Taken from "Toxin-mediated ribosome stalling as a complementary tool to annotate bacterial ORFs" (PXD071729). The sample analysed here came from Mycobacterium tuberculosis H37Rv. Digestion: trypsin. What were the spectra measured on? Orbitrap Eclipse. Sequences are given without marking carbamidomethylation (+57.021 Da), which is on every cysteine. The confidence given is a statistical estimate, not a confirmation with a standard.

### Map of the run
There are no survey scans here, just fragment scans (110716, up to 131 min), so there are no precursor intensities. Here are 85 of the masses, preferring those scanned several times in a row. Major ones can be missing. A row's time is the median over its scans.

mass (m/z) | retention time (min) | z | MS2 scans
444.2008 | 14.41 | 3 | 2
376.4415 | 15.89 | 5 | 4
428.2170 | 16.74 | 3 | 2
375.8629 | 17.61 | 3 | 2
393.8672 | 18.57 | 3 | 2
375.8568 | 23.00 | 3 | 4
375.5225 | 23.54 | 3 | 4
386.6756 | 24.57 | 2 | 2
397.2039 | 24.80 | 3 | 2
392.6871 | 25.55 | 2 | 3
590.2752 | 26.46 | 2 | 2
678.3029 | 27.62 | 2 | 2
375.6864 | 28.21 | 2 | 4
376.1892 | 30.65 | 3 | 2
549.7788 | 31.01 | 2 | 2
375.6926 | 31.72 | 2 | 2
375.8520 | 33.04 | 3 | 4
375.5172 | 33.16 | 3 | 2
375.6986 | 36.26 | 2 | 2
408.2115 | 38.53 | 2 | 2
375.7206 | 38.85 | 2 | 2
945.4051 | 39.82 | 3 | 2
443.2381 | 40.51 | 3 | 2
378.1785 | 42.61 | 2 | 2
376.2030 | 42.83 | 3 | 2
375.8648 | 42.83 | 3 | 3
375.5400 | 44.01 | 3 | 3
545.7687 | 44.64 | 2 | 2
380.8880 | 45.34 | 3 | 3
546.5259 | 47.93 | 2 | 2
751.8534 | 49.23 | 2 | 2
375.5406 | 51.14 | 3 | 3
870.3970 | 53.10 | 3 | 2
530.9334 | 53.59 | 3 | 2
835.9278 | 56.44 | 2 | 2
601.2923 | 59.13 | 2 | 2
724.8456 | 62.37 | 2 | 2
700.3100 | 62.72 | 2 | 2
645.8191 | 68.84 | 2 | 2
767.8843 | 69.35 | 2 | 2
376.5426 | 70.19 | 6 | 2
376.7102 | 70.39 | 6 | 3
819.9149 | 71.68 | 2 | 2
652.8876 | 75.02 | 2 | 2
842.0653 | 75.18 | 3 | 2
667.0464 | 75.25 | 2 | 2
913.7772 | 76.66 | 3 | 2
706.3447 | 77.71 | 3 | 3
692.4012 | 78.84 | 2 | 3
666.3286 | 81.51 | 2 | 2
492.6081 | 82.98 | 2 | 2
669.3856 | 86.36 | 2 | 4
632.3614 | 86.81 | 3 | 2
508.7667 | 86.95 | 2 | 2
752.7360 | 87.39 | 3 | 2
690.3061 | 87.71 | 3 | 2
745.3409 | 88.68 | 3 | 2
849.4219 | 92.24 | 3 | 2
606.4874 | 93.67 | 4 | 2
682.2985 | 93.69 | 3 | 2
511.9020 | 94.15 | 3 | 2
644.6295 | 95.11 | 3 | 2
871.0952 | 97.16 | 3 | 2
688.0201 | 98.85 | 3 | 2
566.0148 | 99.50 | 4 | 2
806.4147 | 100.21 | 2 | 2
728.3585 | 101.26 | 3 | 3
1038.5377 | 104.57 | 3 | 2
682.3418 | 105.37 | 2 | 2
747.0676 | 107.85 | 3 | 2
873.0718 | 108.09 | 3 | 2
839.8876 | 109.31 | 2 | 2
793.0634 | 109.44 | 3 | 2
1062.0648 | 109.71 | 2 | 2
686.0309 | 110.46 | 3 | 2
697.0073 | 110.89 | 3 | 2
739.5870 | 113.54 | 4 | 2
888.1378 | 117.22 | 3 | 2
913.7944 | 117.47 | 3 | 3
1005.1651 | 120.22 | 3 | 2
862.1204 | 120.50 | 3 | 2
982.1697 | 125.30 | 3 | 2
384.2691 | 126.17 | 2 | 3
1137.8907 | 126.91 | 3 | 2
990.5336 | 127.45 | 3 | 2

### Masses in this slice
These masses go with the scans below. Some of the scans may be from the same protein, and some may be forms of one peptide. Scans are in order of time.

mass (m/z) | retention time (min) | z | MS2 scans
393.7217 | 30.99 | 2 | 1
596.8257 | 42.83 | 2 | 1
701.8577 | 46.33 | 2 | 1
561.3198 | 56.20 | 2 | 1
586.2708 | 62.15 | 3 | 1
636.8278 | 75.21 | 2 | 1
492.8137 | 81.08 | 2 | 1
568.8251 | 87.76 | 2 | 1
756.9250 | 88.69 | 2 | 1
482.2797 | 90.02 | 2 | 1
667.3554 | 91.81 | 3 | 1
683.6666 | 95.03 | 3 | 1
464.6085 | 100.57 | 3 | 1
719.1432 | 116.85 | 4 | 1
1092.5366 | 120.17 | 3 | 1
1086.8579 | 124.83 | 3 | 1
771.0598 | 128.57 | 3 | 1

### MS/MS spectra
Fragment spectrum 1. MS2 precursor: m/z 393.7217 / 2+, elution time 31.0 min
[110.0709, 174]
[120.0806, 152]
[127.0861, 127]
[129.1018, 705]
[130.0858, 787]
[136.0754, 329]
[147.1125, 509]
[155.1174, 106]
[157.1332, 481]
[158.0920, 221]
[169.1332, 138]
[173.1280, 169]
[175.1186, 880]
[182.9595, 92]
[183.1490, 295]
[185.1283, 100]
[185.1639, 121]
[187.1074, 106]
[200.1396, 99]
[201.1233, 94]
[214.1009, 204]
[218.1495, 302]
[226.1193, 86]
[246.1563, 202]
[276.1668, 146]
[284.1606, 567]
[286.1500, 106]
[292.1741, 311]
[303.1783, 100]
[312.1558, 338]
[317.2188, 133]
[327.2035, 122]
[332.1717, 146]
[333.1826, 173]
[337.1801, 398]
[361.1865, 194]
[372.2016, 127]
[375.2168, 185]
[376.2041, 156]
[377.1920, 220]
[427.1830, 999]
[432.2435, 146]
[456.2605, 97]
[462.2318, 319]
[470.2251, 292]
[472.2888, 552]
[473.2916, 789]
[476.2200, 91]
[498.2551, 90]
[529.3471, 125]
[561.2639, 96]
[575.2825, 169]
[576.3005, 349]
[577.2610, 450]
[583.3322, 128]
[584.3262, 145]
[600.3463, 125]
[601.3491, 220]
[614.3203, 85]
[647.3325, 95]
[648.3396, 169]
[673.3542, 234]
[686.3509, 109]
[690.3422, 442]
ID: SLPGDGLK (40%); or LPDGVSAK (15%); or something else (45%)
Source protein: Nicotinate phosphoribosyltransferase pncB1 (pncB1, P9WJI9), if the peptide is right
Interpreted peaks for the leading candidate: y1-H2O = 129.10, y1-NH3 = 130.09, y1 = 147.11, a2 = 173.13, b2 = 201.12, y3 = 317.22, y4 = 432.24, b5 = 470.23

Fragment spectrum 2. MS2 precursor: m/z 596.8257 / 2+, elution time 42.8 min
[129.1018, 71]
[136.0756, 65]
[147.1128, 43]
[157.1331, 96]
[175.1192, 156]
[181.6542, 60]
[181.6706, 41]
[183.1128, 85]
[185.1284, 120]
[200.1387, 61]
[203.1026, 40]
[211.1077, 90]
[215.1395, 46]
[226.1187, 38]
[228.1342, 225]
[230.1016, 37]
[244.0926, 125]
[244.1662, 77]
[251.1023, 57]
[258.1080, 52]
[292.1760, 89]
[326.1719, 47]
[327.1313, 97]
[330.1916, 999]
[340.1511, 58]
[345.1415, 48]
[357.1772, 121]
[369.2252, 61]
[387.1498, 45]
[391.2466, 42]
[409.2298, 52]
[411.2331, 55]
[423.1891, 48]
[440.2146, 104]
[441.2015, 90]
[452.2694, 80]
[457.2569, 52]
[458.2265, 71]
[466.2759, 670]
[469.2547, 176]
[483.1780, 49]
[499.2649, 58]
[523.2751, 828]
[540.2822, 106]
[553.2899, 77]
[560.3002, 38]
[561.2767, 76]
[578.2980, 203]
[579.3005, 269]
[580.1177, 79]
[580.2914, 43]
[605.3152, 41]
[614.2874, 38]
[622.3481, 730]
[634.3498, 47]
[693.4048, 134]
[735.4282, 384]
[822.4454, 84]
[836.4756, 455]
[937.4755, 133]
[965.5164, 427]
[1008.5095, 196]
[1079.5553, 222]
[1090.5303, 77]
ID: INETLVGGPHR (99%)
Source protein: Carotenoid cleavage oxygenase (Rv0654, P9WPR5)
Interpreted peaks: y1 = 175.12, a2 = 200.14, b2-NH3 = 211.11, int. TL = 215.14, b2 = 228.13, int. NE = 244.09, int. NET-H2O = 327.13, b3-NH3 = 340.15, int. NET = 345.14, b3 = 357.18, y3 = 409.23, b4-H2O = 440.21, b4-NH3 = 441.20, b4 = 458.23, y5 = 523.28, y10^2 = 540.28, y6-NH3 = 605.32, y6 = 622.35, y7 = 735.43, y8 = 836.48, y9 = 965.52, y10 = 1079.56

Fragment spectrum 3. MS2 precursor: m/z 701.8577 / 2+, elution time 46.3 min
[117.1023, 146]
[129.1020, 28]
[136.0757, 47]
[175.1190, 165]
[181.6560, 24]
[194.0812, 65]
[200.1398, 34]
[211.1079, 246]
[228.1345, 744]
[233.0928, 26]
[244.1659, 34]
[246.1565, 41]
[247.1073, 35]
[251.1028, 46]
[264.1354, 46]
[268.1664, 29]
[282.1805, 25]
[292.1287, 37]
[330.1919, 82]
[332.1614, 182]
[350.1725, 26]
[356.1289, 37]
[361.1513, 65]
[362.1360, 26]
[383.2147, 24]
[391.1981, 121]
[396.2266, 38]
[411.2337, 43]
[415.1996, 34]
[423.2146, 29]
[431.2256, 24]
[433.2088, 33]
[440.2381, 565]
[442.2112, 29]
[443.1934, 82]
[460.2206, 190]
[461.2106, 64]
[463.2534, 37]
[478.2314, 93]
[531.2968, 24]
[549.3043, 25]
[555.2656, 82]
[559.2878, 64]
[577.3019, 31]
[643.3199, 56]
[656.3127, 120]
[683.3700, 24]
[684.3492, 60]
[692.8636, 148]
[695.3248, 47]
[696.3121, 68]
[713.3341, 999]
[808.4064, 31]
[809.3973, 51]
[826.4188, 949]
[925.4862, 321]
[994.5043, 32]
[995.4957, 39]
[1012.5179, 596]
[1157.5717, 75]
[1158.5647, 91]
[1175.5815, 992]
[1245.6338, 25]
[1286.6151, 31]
ID: VQYSVIGTDGHAR (99%)
Source protein: Carotenoid cleavage oxygenase (Rv0654, P9WPR5)
Interpreted peaks: imm Y = 136.08, y1 = 175.12, a2 = 200.14, b2-NH3 = 211.11, b2 = 228.13, int. YS-H2O = 233.09, y2 = 246.16, int. YS = 251.10, int. QY-CO = 264.14, int. QY = 292.13, int. YSV-H2O = 332.16, int. YSV = 350.17, y3 = 383.21, b3 = 391.20, y4-NH3 = 423.21, y4 = 440.24, b4-H2O = 460.22, int. YSVI = 463.25, b4 = 478.23, a5 = 549.30, y5 = 555.27, b5-H2O = 559.29, b5 = 577.30, y12-H2O^2 = 643.32, y6 = 656.31, y7-H2O = 695.32, y7-NH3 = 696.31, y7 = 713.33, y8-H2O = 808.41, y8-NH3 = 809.40, y8 = 826.42, y9 = 925.49, y10-H2O = 994.50, y10-NH3 = 995.50, y10 = 1012.52, b11 = 1157.57, y11-NH3 = 1158.56, y11 = 1175.58, y12-NH3 = 1286.62

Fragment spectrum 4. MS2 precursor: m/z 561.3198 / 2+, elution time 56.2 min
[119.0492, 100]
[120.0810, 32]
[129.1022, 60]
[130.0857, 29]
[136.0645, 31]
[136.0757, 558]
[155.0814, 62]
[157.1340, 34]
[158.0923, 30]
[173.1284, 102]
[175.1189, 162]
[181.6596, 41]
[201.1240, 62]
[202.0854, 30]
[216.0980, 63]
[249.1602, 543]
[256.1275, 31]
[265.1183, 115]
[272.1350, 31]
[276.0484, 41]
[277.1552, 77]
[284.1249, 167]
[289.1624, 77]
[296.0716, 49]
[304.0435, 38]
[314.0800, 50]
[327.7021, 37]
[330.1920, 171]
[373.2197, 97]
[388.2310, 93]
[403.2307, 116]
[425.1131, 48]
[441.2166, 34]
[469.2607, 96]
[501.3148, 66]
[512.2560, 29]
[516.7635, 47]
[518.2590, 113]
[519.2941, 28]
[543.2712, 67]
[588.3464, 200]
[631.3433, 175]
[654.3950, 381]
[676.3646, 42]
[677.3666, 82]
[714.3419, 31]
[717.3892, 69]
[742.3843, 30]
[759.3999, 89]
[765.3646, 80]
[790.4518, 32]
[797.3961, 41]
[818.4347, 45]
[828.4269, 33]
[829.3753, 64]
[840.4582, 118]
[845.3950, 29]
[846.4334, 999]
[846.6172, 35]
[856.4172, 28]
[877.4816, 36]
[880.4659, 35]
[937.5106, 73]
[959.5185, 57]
ID: LAPGEPAIPTR (99%)
Source protein: Nicotinate phosphoribosyltransferase pncB1 (pncB1, P9WJI9)
Interpreted peaks: a2 = 157.13, y1-NH3 = 158.09, y1 = 175.12, y6^2 = 327.70, y3 = 373.22, y9^2 = 469.26, y6 = 654.40, y8 = 840.46, y9 = 937.51
Looks chimeric with: YISQIDVER/2 at m/z 561.79, with b2 = 277.16, y3 = 403.23, y4 = 518.26, y5 = 631.34, y6 = 759.40, y7 = 846.43, y8 = 959.52

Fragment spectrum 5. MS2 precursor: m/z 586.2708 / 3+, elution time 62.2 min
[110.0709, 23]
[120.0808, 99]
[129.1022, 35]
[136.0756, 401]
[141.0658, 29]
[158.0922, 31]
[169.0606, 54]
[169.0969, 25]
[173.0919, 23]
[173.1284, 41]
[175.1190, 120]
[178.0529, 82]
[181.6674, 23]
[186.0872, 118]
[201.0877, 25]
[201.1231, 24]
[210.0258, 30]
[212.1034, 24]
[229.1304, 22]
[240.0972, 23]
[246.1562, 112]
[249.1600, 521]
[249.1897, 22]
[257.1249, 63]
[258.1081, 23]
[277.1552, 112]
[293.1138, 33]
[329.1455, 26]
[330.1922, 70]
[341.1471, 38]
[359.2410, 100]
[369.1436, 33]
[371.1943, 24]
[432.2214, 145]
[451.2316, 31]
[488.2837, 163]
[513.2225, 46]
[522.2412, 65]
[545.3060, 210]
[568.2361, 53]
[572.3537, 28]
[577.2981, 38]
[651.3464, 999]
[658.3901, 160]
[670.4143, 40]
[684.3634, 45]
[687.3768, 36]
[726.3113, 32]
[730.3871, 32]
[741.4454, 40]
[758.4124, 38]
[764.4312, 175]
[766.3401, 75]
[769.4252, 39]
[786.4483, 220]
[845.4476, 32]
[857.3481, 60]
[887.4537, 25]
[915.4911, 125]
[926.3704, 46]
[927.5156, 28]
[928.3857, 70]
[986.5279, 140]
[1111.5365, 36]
ID: NKPTTAAFCDAEFER (90%)
Source protein: Probable peptidase (Rv0457c, O07178)
Interpreted peaks: imm F = 120.08, y1-NH3 = 158.09, y1 = 175.12, y3 = 451.23, b7 = 684.36, y6 = 766.34, y7 = 926.37
Looks chimeric with: ANAEQILGEAR/2 at m/z 586.31, with b2 = 186.09, y2 = 246.16, b3 = 257.12, y4 = 432.22, y5 = 545.31, y6 = 658.39, y7 = 786.45, y8 = 915.49, y9 = 986.53

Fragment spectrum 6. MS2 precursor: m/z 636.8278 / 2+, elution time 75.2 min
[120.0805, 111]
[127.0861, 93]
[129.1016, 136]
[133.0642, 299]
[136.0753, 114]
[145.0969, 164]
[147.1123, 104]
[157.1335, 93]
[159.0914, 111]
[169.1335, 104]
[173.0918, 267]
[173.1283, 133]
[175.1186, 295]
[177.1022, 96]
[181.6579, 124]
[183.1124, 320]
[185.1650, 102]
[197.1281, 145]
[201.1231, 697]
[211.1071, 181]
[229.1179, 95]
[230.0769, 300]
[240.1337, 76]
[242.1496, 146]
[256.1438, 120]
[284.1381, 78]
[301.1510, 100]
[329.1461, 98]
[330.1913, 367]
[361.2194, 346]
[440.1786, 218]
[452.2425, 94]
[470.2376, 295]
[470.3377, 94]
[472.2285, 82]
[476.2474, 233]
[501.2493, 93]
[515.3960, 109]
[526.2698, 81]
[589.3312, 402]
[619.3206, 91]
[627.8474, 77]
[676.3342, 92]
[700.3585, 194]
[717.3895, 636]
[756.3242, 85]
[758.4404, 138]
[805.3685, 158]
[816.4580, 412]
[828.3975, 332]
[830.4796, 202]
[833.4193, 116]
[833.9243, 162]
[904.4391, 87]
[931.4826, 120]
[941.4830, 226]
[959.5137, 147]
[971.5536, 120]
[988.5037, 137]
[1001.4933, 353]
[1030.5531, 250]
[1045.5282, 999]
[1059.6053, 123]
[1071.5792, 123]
ID: TAVPVEWDEVK (90%)
Source protein: Mce-family protein Mce4D (mce4D, I6XHD6)
Interpreted peaks: y1-H2O = 129.10, a2 = 145.10, y1 = 147.11, imm W = 159.09, b2 = 173.09, y8^2 = 501.25, y5 = 676.33, y6 = 805.37, y7 = 904.44, y8 = 1001.49

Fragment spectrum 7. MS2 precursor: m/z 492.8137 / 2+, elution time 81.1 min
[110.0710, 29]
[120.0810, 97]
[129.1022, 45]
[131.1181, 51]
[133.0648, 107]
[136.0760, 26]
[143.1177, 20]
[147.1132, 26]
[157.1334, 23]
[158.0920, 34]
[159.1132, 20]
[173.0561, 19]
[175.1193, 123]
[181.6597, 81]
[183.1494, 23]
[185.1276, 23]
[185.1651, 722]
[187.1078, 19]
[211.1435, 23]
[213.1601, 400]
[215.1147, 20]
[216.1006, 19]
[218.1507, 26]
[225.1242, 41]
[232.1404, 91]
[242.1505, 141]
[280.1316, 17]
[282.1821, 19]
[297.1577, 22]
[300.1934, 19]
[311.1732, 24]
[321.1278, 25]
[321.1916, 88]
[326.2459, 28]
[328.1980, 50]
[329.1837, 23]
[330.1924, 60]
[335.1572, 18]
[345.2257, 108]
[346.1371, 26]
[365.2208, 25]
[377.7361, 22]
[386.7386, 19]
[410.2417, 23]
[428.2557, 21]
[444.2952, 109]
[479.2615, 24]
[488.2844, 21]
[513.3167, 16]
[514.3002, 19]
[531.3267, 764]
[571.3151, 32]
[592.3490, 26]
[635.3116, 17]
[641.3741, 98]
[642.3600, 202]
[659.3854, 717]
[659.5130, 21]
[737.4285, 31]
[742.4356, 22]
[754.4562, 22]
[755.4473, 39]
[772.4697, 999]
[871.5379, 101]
ID: LVIQSVLGR (99%)
Source protein: Carotenoid cleavage oxygenase (Rv0654, P9WPR5)
Interpreted peaks: y1-NH3 = 158.09, int. SV-CO = 159.11, y1 = 175.12, a2 = 185.17, int. SV = 187.11, b2 = 213.16, y2-NH3 = 215.11, int. QS = 216.10, y2 = 232.14, int. IQ = 242.15, int. SVL-H2O = 282.18, int. SVL = 300.19, int. IQS-H2O = 311.17, y6-H2O^2 = 321.19, b3 = 326.25, y3-NH3 = 328.20, int. IQS = 329.18, y6^2 = 330.19, y3 = 345.23, y7-H2O^2 = 377.74, y7^2 = 386.74, y4 = 444.30, y5-H2O = 513.32, y5-NH3 = 514.30, y5 = 531.33, y6-H2O = 641.37, y6-NH3 = 642.36, y6 = 659.39, y7-H2O = 754.46, y7-NH3 = 755.45, y7 = 772.47, y8 = 871.54

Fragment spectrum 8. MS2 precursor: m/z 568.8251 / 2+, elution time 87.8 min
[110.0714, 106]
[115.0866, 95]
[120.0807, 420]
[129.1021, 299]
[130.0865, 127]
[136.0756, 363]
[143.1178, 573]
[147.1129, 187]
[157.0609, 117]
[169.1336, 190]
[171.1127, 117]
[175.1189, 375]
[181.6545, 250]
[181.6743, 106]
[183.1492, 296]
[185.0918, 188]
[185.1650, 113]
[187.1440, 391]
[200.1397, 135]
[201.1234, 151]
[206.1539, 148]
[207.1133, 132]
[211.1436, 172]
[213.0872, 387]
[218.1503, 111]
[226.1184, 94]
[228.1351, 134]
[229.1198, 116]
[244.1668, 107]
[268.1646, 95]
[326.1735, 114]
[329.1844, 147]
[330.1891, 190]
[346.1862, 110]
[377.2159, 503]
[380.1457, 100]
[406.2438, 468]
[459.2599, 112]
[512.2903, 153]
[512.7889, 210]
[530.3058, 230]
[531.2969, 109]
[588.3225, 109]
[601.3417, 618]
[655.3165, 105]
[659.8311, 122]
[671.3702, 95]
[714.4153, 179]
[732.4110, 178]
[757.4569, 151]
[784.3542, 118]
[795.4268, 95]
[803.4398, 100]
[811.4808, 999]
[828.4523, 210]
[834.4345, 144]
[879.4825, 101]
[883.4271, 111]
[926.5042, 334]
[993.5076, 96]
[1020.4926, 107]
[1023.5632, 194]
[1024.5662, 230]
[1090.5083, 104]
ID: IPDPIAALGNR (99%)
Source protein: Carotenoid cleavage oxygenase (Rv0654, P9WPR5)
Interpreted peaks: y1 = 175.12, a2 = 183.15, b2 = 211.14, b3 = 326.17, y3 = 346.19, y8^2 = 406.24, y4 = 459.26, y10^2 = 512.29, y5 = 530.31, y6 = 601.34, y7 = 714.42, y8 = 811.48, y9 = 926.50, y10 = 1023.56, y10 13C = 1024.57

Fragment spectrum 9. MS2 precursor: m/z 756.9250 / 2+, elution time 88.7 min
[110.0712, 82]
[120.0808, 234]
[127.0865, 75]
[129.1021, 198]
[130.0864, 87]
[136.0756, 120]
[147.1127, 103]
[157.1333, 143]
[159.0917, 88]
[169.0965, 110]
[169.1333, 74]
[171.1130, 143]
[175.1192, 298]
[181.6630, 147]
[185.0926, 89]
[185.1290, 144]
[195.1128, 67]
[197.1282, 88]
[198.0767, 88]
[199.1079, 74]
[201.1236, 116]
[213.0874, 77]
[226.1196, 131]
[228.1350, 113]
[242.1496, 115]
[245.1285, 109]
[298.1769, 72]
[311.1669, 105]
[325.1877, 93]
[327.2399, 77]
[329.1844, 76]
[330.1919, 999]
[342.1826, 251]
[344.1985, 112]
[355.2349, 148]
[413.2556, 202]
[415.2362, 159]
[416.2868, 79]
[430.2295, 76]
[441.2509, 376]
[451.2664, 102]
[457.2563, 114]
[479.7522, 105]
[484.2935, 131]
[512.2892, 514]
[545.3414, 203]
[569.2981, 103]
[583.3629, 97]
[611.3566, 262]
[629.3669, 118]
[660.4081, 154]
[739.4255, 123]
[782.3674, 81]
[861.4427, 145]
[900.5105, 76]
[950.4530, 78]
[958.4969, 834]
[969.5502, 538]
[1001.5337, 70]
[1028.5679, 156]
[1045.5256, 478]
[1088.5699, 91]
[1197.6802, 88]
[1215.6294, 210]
ID: ALIGLSPGGSDASIVR (99%)
Source protein: Probable peptidase (Rv0457c, O07178)
Interpreted peaks: a2 = 157.13, y1 = 175.12, b2 = 185.13, int. LSP = 298.18, a4 = 327.24, b4 = 355.23, y10^2 = 479.75, y5 = 545.34, y9 = 861.44, y10 = 958.50, y11 = 1045.53, y13 = 1215.63

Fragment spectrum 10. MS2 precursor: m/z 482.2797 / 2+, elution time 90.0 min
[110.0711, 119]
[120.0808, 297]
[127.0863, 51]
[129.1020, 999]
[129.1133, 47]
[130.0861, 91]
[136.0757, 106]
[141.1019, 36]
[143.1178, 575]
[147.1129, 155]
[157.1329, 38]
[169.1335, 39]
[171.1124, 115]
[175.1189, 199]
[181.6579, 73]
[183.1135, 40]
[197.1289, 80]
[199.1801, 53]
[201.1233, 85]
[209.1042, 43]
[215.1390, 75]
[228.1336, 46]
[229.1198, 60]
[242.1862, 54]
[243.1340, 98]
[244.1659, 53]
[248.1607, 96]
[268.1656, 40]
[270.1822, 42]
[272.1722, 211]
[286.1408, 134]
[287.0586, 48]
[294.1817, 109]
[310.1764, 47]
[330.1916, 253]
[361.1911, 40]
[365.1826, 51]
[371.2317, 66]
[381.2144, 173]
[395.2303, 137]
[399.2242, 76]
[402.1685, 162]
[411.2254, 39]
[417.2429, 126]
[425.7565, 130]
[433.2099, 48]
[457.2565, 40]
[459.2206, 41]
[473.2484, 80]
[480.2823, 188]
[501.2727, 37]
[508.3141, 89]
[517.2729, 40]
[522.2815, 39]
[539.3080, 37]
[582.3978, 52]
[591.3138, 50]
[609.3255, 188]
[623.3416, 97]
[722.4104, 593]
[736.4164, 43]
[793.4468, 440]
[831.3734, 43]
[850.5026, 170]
ID: AVGLDLFTK (99%)
Source protein: Putative S-adenosyl-L-methionine-dependent methyltransferase Rv1729c (Rv1729c, P9WFH9)
Interpreted peaks: imm F = 120.08, y1-H2O = 129.10, y1-NH3 = 130.09, a2 = 143.12, y1 = 147.11, b2 = 171.11, b3 = 228.13, y2 = 248.16, int. VGL = 270.18, int. GLD = 286.14, y3 = 395.23, int. GLDL = 399.22, y4 = 508.31, y5 = 623.34, y6 = 736.42, y7 = 793.45

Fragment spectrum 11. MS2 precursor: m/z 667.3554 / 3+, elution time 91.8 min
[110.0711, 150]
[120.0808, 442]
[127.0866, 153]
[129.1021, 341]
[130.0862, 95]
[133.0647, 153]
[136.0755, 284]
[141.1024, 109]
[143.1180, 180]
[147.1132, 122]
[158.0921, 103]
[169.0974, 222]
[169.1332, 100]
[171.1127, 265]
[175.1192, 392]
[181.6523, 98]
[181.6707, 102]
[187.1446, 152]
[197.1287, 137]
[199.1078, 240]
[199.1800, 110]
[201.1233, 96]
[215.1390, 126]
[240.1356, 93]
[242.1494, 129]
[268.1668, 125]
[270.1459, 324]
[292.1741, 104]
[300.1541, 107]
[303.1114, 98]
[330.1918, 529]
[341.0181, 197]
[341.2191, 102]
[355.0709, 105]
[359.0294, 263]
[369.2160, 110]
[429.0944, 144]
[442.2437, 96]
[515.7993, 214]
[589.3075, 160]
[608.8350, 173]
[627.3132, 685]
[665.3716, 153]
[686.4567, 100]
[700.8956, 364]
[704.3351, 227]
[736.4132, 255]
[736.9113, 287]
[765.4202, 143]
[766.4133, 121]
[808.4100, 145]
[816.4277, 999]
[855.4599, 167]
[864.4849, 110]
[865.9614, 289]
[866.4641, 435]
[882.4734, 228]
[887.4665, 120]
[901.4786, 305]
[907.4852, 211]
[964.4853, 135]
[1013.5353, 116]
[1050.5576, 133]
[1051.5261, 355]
ID: TPAVCAALGEPISARPHPR (99%)
Source protein: Carotenoid cleavage oxygenase (Rv0654, P9WPR5)
Interpreted peaks: imm H = 110.07, y1-NH3 = 158.09, a2 = 171.11, y1 = 175.12, b2 = 199.11, a3 = 242.15, int. PAV = 268.17, b3 = 270.15, int. LGE = 300.15, int. CAA = 303.11, a4 = 341.22, b4 = 369.22, y9^2 = 515.80, y11^2 = 608.84, y12^2 = 665.37, y13^2 = 700.90, y14^2 = 736.41, y14^2 13C = 736.91, y15^2 = 816.43, y16^2 = 865.96, y16^2 13C = 866.46, y17^2 = 901.48

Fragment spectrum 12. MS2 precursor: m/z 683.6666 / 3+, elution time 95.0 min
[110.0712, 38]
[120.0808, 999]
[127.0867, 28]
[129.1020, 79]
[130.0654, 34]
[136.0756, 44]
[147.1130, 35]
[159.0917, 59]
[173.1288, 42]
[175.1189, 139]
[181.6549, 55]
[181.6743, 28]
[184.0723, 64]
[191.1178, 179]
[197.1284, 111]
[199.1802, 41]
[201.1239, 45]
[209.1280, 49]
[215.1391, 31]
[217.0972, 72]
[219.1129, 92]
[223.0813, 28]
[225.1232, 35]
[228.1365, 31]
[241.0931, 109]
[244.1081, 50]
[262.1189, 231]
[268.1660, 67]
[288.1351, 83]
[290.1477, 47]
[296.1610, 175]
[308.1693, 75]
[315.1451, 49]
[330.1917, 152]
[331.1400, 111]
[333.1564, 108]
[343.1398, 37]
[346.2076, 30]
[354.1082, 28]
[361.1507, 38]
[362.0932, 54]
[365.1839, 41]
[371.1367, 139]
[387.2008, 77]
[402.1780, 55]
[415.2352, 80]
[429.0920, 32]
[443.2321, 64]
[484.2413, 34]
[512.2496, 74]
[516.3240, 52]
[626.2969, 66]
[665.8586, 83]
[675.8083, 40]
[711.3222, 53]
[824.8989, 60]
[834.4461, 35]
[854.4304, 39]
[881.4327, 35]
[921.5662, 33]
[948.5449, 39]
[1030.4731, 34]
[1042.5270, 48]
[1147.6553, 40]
ID: WTINLATGAVTAECRDDR (90%)
Source protein: Carotenoid cleavage oxygenase (Rv0654, P9WPR5)
Interpreted peaks: imm W = 159.09, y1 = 175.12, b2 = 288.14, y2 = 290.15, y5^2 = 361.15, y12^2 = 675.81, y13^2 = 711.32, y15^2 = 824.90, y16^2 = 881.43

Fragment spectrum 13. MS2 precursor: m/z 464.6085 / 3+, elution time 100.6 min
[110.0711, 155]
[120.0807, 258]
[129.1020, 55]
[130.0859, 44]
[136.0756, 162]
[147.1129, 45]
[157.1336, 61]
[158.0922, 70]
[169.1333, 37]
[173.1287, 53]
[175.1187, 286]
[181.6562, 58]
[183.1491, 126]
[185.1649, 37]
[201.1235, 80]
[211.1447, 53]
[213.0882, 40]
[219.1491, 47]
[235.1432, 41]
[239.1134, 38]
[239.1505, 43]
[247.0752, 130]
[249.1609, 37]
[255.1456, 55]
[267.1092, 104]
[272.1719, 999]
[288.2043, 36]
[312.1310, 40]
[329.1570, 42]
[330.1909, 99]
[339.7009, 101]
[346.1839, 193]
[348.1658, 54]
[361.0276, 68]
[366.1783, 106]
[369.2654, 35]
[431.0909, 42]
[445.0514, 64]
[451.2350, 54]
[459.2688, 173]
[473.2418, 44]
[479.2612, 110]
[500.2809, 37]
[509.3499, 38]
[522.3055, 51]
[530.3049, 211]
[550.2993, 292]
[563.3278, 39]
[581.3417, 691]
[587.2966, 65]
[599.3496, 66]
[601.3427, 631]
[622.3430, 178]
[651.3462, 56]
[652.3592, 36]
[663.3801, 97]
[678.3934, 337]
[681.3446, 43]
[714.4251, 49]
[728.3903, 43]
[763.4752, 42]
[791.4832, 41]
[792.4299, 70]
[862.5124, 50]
Relative to scan 8, the neutral mass is about 255.17 Da heavier. The peaks in common include that scan's y1, y3, y4, y5, y6 and y7. Shifted by that mass: scan 8's b3 to 581.34 (b5 here).
ID: VRIPDPIAALGNR (99%)
Source protein: Carotenoid cleavage oxygenase (Rv0654, P9WPR5)
Interpreted peaks: b2-NH3^2 = 120.08, y1-NH3 = 158.09, y1 = 175.12, int. IP-CO = 183.15, int. IP = 211.14, int. PD = 213.09, b2-NH3 = 239.15, y3-NH3 = 329.16, b6^2 = 339.70, y3 = 346.18, b3 = 369.27, y4 = 459.27, y5 = 530.30, b5-H2O = 563.33, b5 = 581.34, y6 = 601.34, b6 = 678.39, y7 = 714.43, b7 = 791.48, b8 = 862.51

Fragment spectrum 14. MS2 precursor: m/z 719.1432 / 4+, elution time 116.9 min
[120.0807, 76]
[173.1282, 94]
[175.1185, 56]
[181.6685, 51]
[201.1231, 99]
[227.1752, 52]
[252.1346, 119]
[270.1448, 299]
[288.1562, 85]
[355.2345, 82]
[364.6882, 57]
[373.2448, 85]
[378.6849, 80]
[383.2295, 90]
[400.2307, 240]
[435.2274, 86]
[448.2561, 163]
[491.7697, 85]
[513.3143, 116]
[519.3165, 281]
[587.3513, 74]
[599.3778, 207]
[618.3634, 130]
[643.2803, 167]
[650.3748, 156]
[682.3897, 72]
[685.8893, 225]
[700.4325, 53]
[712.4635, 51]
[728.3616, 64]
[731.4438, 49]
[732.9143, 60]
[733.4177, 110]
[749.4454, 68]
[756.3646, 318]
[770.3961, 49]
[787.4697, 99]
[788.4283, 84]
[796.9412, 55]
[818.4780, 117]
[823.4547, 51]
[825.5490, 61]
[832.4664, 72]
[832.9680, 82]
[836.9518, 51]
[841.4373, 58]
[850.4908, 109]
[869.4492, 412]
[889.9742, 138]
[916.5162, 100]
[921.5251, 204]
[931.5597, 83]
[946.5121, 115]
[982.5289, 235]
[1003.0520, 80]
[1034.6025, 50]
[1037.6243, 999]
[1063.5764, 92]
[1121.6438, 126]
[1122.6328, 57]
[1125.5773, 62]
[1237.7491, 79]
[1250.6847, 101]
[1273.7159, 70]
ID: GRDEGQLLLLDAQTLESIATVHLPQR (99%)
Source protein: Carotenoid cleavage oxygenase (Rv0654, P9WPR5)
Interpreted peaks: y1 = 175.12, int. LL = 227.18, int. QLL = 355.23, b7^2 = 378.68, y3 = 400.23, b8^2 = 435.23, b9^2 = 491.77, y4 = 513.31, b6 = 643.28, y5 = 650.37, y12^2 = 682.39, y13^2 = 732.91, y6 = 749.45, b7 = 756.36, y14-NH3^2 = 788.43, y14^2 = 796.94, y15-H2O^2 = 823.45, y15^2 = 832.47, y15^2 13C = 832.97, y7 = 850.49, b8 = 869.45, y16^2 = 889.97, y8 = 921.53, y17^2 = 946.51, b9 = 982.53, y18^2 = 1003.05, y9 = 1034.60, y10 = 1121.64, y11 = 1250.68
Looks chimeric with: ISSLPDLLPLLEK/2 at m/z 719.43, with b2 = 201.12, b3 = 288.16, y5 = 599.38, y6 = 712.46, y7 = 825.55, y9 = 1037.62, y11 = 1237.75

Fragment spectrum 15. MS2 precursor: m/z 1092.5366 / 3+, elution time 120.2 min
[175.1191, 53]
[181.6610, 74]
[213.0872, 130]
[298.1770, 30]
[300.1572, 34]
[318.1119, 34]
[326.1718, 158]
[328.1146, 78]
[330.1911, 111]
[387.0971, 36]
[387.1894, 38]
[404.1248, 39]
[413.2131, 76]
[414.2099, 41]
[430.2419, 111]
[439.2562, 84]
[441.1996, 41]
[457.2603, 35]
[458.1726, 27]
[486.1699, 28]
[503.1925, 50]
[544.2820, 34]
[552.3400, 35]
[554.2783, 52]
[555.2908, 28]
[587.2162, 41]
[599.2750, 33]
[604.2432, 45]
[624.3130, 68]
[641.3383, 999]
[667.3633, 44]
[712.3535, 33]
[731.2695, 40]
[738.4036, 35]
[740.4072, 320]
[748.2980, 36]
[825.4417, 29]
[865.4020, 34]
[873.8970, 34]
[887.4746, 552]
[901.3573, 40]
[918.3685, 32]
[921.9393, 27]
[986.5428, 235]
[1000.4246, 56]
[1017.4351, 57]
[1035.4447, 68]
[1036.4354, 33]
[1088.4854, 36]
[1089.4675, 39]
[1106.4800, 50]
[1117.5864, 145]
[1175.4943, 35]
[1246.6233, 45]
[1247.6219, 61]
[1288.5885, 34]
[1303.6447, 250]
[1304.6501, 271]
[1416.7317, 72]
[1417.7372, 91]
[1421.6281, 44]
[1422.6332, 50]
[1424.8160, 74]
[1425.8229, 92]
ID: QDCVTGSSTVASLDPDLLIGEMVFVPNPSAR (99%)
Source protein: Carotenoid cleavage oxygenase (Rv0654, P9WPR5)
Interpreted peaks: y1 = 175.12, int. DP = 213.09, int. IGE = 300.16, int. GEM = 318.11, int. LDP = 326.17, int. DPD = 328.11, b3-NH3 = 387.10, int. ASLD = 387.19, b3 = 404.12, y4-NH3 = 413.21, y4 = 430.24, int. PDLL = 439.26, int. LDPD = 441.20, b4-NH3 = 486.17, b4 = 503.19, y5 = 544.28, int. PDLLI = 552.34, b5-NH3 = 587.22, b5 = 604.24, y6-NH3 = 624.31, y6 = 641.34, b7-NH3 = 731.27, y7 = 740.41, b7 = 748.30, y8 = 887.47, b9-H2O = 918.37, y9 = 986.54, b10-H2O = 1017.44, b10 = 1035.44, b11 = 1106.48, y10 = 1117.59, b12-H2O = 1175.49, y11 = 1246.62, y11 13C = 1247.62, b13-H2O = 1288.59, y12 = 1303.64, y12 13C = 1304.65, y13 = 1416.73, y13 13C = 1417.74, b14 = 1421.63, b14 13C = 1422.63

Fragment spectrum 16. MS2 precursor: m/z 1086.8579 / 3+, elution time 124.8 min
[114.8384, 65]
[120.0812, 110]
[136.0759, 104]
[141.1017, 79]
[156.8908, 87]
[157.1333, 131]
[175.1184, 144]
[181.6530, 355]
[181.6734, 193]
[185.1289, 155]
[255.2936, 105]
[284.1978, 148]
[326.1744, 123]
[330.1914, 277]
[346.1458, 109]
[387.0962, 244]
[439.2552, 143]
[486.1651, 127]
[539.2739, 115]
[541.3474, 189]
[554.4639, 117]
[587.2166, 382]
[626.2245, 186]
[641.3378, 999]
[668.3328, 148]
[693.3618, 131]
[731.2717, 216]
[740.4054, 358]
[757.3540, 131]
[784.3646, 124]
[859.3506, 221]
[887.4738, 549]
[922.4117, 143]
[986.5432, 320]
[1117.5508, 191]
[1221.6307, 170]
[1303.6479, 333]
Relative to scan 15, this peptide measures about 17.04 Da lighter. The peaks in common include that scan's y1, y6, y7, y8, y9 and y12. Moved by the same mass: that scan's b3 to 387.10, b4 to 486.17, b5 to 587.22, b7 to 731.27.
ID: [Gln->pyro-Glu]-QDCVTGSSTVASLDPDLLIGEMVFVPNPSAR (90%)
Source protein: Carotenoid cleavage oxygenase (Rv0654, P9WPR5)
Interpreted peaks: imm F = 120.08, y1 = 175.12, int. LIG = 284.20, b3 = 387.10, int. PDLL = 439.26, b4 = 486.17, b5 = 587.22, b6-H2O = 626.22, y6 = 641.34, b7 = 731.27, y7 = 740.41, y8 = 887.47, y9 = 986.54, y12 = 1303.65

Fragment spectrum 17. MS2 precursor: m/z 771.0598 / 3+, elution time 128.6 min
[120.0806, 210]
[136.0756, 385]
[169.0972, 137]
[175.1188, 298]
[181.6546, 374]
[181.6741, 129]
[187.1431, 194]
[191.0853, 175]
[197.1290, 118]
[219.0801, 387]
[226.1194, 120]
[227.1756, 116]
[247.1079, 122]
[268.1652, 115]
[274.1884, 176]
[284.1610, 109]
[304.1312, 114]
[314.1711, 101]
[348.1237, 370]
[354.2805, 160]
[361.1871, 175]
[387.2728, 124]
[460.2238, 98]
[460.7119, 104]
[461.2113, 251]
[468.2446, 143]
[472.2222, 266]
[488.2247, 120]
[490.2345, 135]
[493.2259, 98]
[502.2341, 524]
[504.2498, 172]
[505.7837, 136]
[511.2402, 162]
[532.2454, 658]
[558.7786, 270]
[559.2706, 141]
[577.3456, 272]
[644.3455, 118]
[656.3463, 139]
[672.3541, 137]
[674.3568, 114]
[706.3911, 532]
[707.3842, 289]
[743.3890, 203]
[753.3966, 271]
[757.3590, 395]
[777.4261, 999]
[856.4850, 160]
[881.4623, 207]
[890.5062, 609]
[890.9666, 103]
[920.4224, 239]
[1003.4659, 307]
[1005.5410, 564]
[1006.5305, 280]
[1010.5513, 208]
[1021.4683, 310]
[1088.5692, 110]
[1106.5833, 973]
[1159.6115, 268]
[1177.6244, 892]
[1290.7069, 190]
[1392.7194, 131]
ID: M[Oxidation]AELAPAGYTLATDLAEW[Trp->Kynurenin]LVR (90%)
Source protein: Argininosuccinate lyase (argH, P9WPY7)
Interpreted peaks: imm Y = 136.08, int. AP = 169.10, y1 = 175.12, a2 = 191.09, b2 = 219.08, int. PAG = 226.12, y2 = 274.19, int. AEL = 314.17, b3 = 348.12, y3 = 387.27, b4 = 461.21, b5-CH4SO = 468.24, int. PAGYT = 490.23, a5 = 504.25, b5 = 532.25, y4 = 577.35, y5 = 706.39, b8 = 757.36, y6 = 777.43, y16-H2O^2 = 881.46, y7 = 890.51, b9 = 920.42, b10-H2O = 1003.47, y8 = 1005.54, b10 = 1021.47, y9-H2O = 1088.57, y9 = 1106.58, y10-H2O = 1159.61, y10 = 1177.62, y11 = 1290.71

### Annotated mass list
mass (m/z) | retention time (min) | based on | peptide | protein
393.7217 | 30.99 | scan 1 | SLPGDGLK (only a guess) | pncB1, if the peptide is right
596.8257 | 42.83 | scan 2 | INETLVGGPHR | Rv0654
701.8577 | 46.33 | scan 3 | VQYSVIGTDGHAR | Rv0654
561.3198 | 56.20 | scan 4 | LAPGEPAIPTR | pncB1
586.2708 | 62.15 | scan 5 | NKPTTAAFCDAEFER | Probable peptidase (O07178)
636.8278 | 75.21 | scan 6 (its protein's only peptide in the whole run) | TAVPVEWDEVK | mce4D (rests on one peptide)
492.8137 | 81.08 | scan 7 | LVIQSVLGR | Rv0654
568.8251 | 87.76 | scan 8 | IPDPIAALGNR | Rv0654
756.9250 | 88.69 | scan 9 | ALIGLSPGGSDASIVR | Probable peptidase (O07178)
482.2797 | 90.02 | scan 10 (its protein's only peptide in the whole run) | AVGLDLFTK | Rv1729c (rests on one peptide)
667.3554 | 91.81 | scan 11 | TPAVCAALGEPISARPHPR | Rv0654
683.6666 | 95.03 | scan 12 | WTINLATGAVTAECRDDR | Rv0654
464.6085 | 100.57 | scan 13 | VRIPDPIAALGNR | Rv0654
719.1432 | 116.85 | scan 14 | GRDEGQLLLLDAQTLESIATVHLPQR | Rv0654
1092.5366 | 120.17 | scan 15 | QDCVTGSSTVASLDPDLLIGEMVFVPNPSAR | Rv0654
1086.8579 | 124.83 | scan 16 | [Gln->pyro-Glu]-QDCVTGSSTVASLDPDLLIGEMVFVPNPSAR | Rv0654
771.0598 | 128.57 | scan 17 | M[Oxidation]AELAPAGYTLATDLAEW[Trp->Kynurenin]LVR | argH

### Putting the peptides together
- Scans 2, 3, 7, 8, 11, 12, 13, 14, 15 and 16: 9 peptides of Carotenoid cleavage oxygenase (Rv0654, P9WPR5). These scans cover residues 89-107, 185-197, 249-270, 358-375, 382-392, 418-448 and 463-488 of its 501 residues.
- Scans 5 and 9: 2 peptides of Probable peptidase (Rv0457c, O07178). These scans cover residues 32-46 and 132-147 of its 673 residues.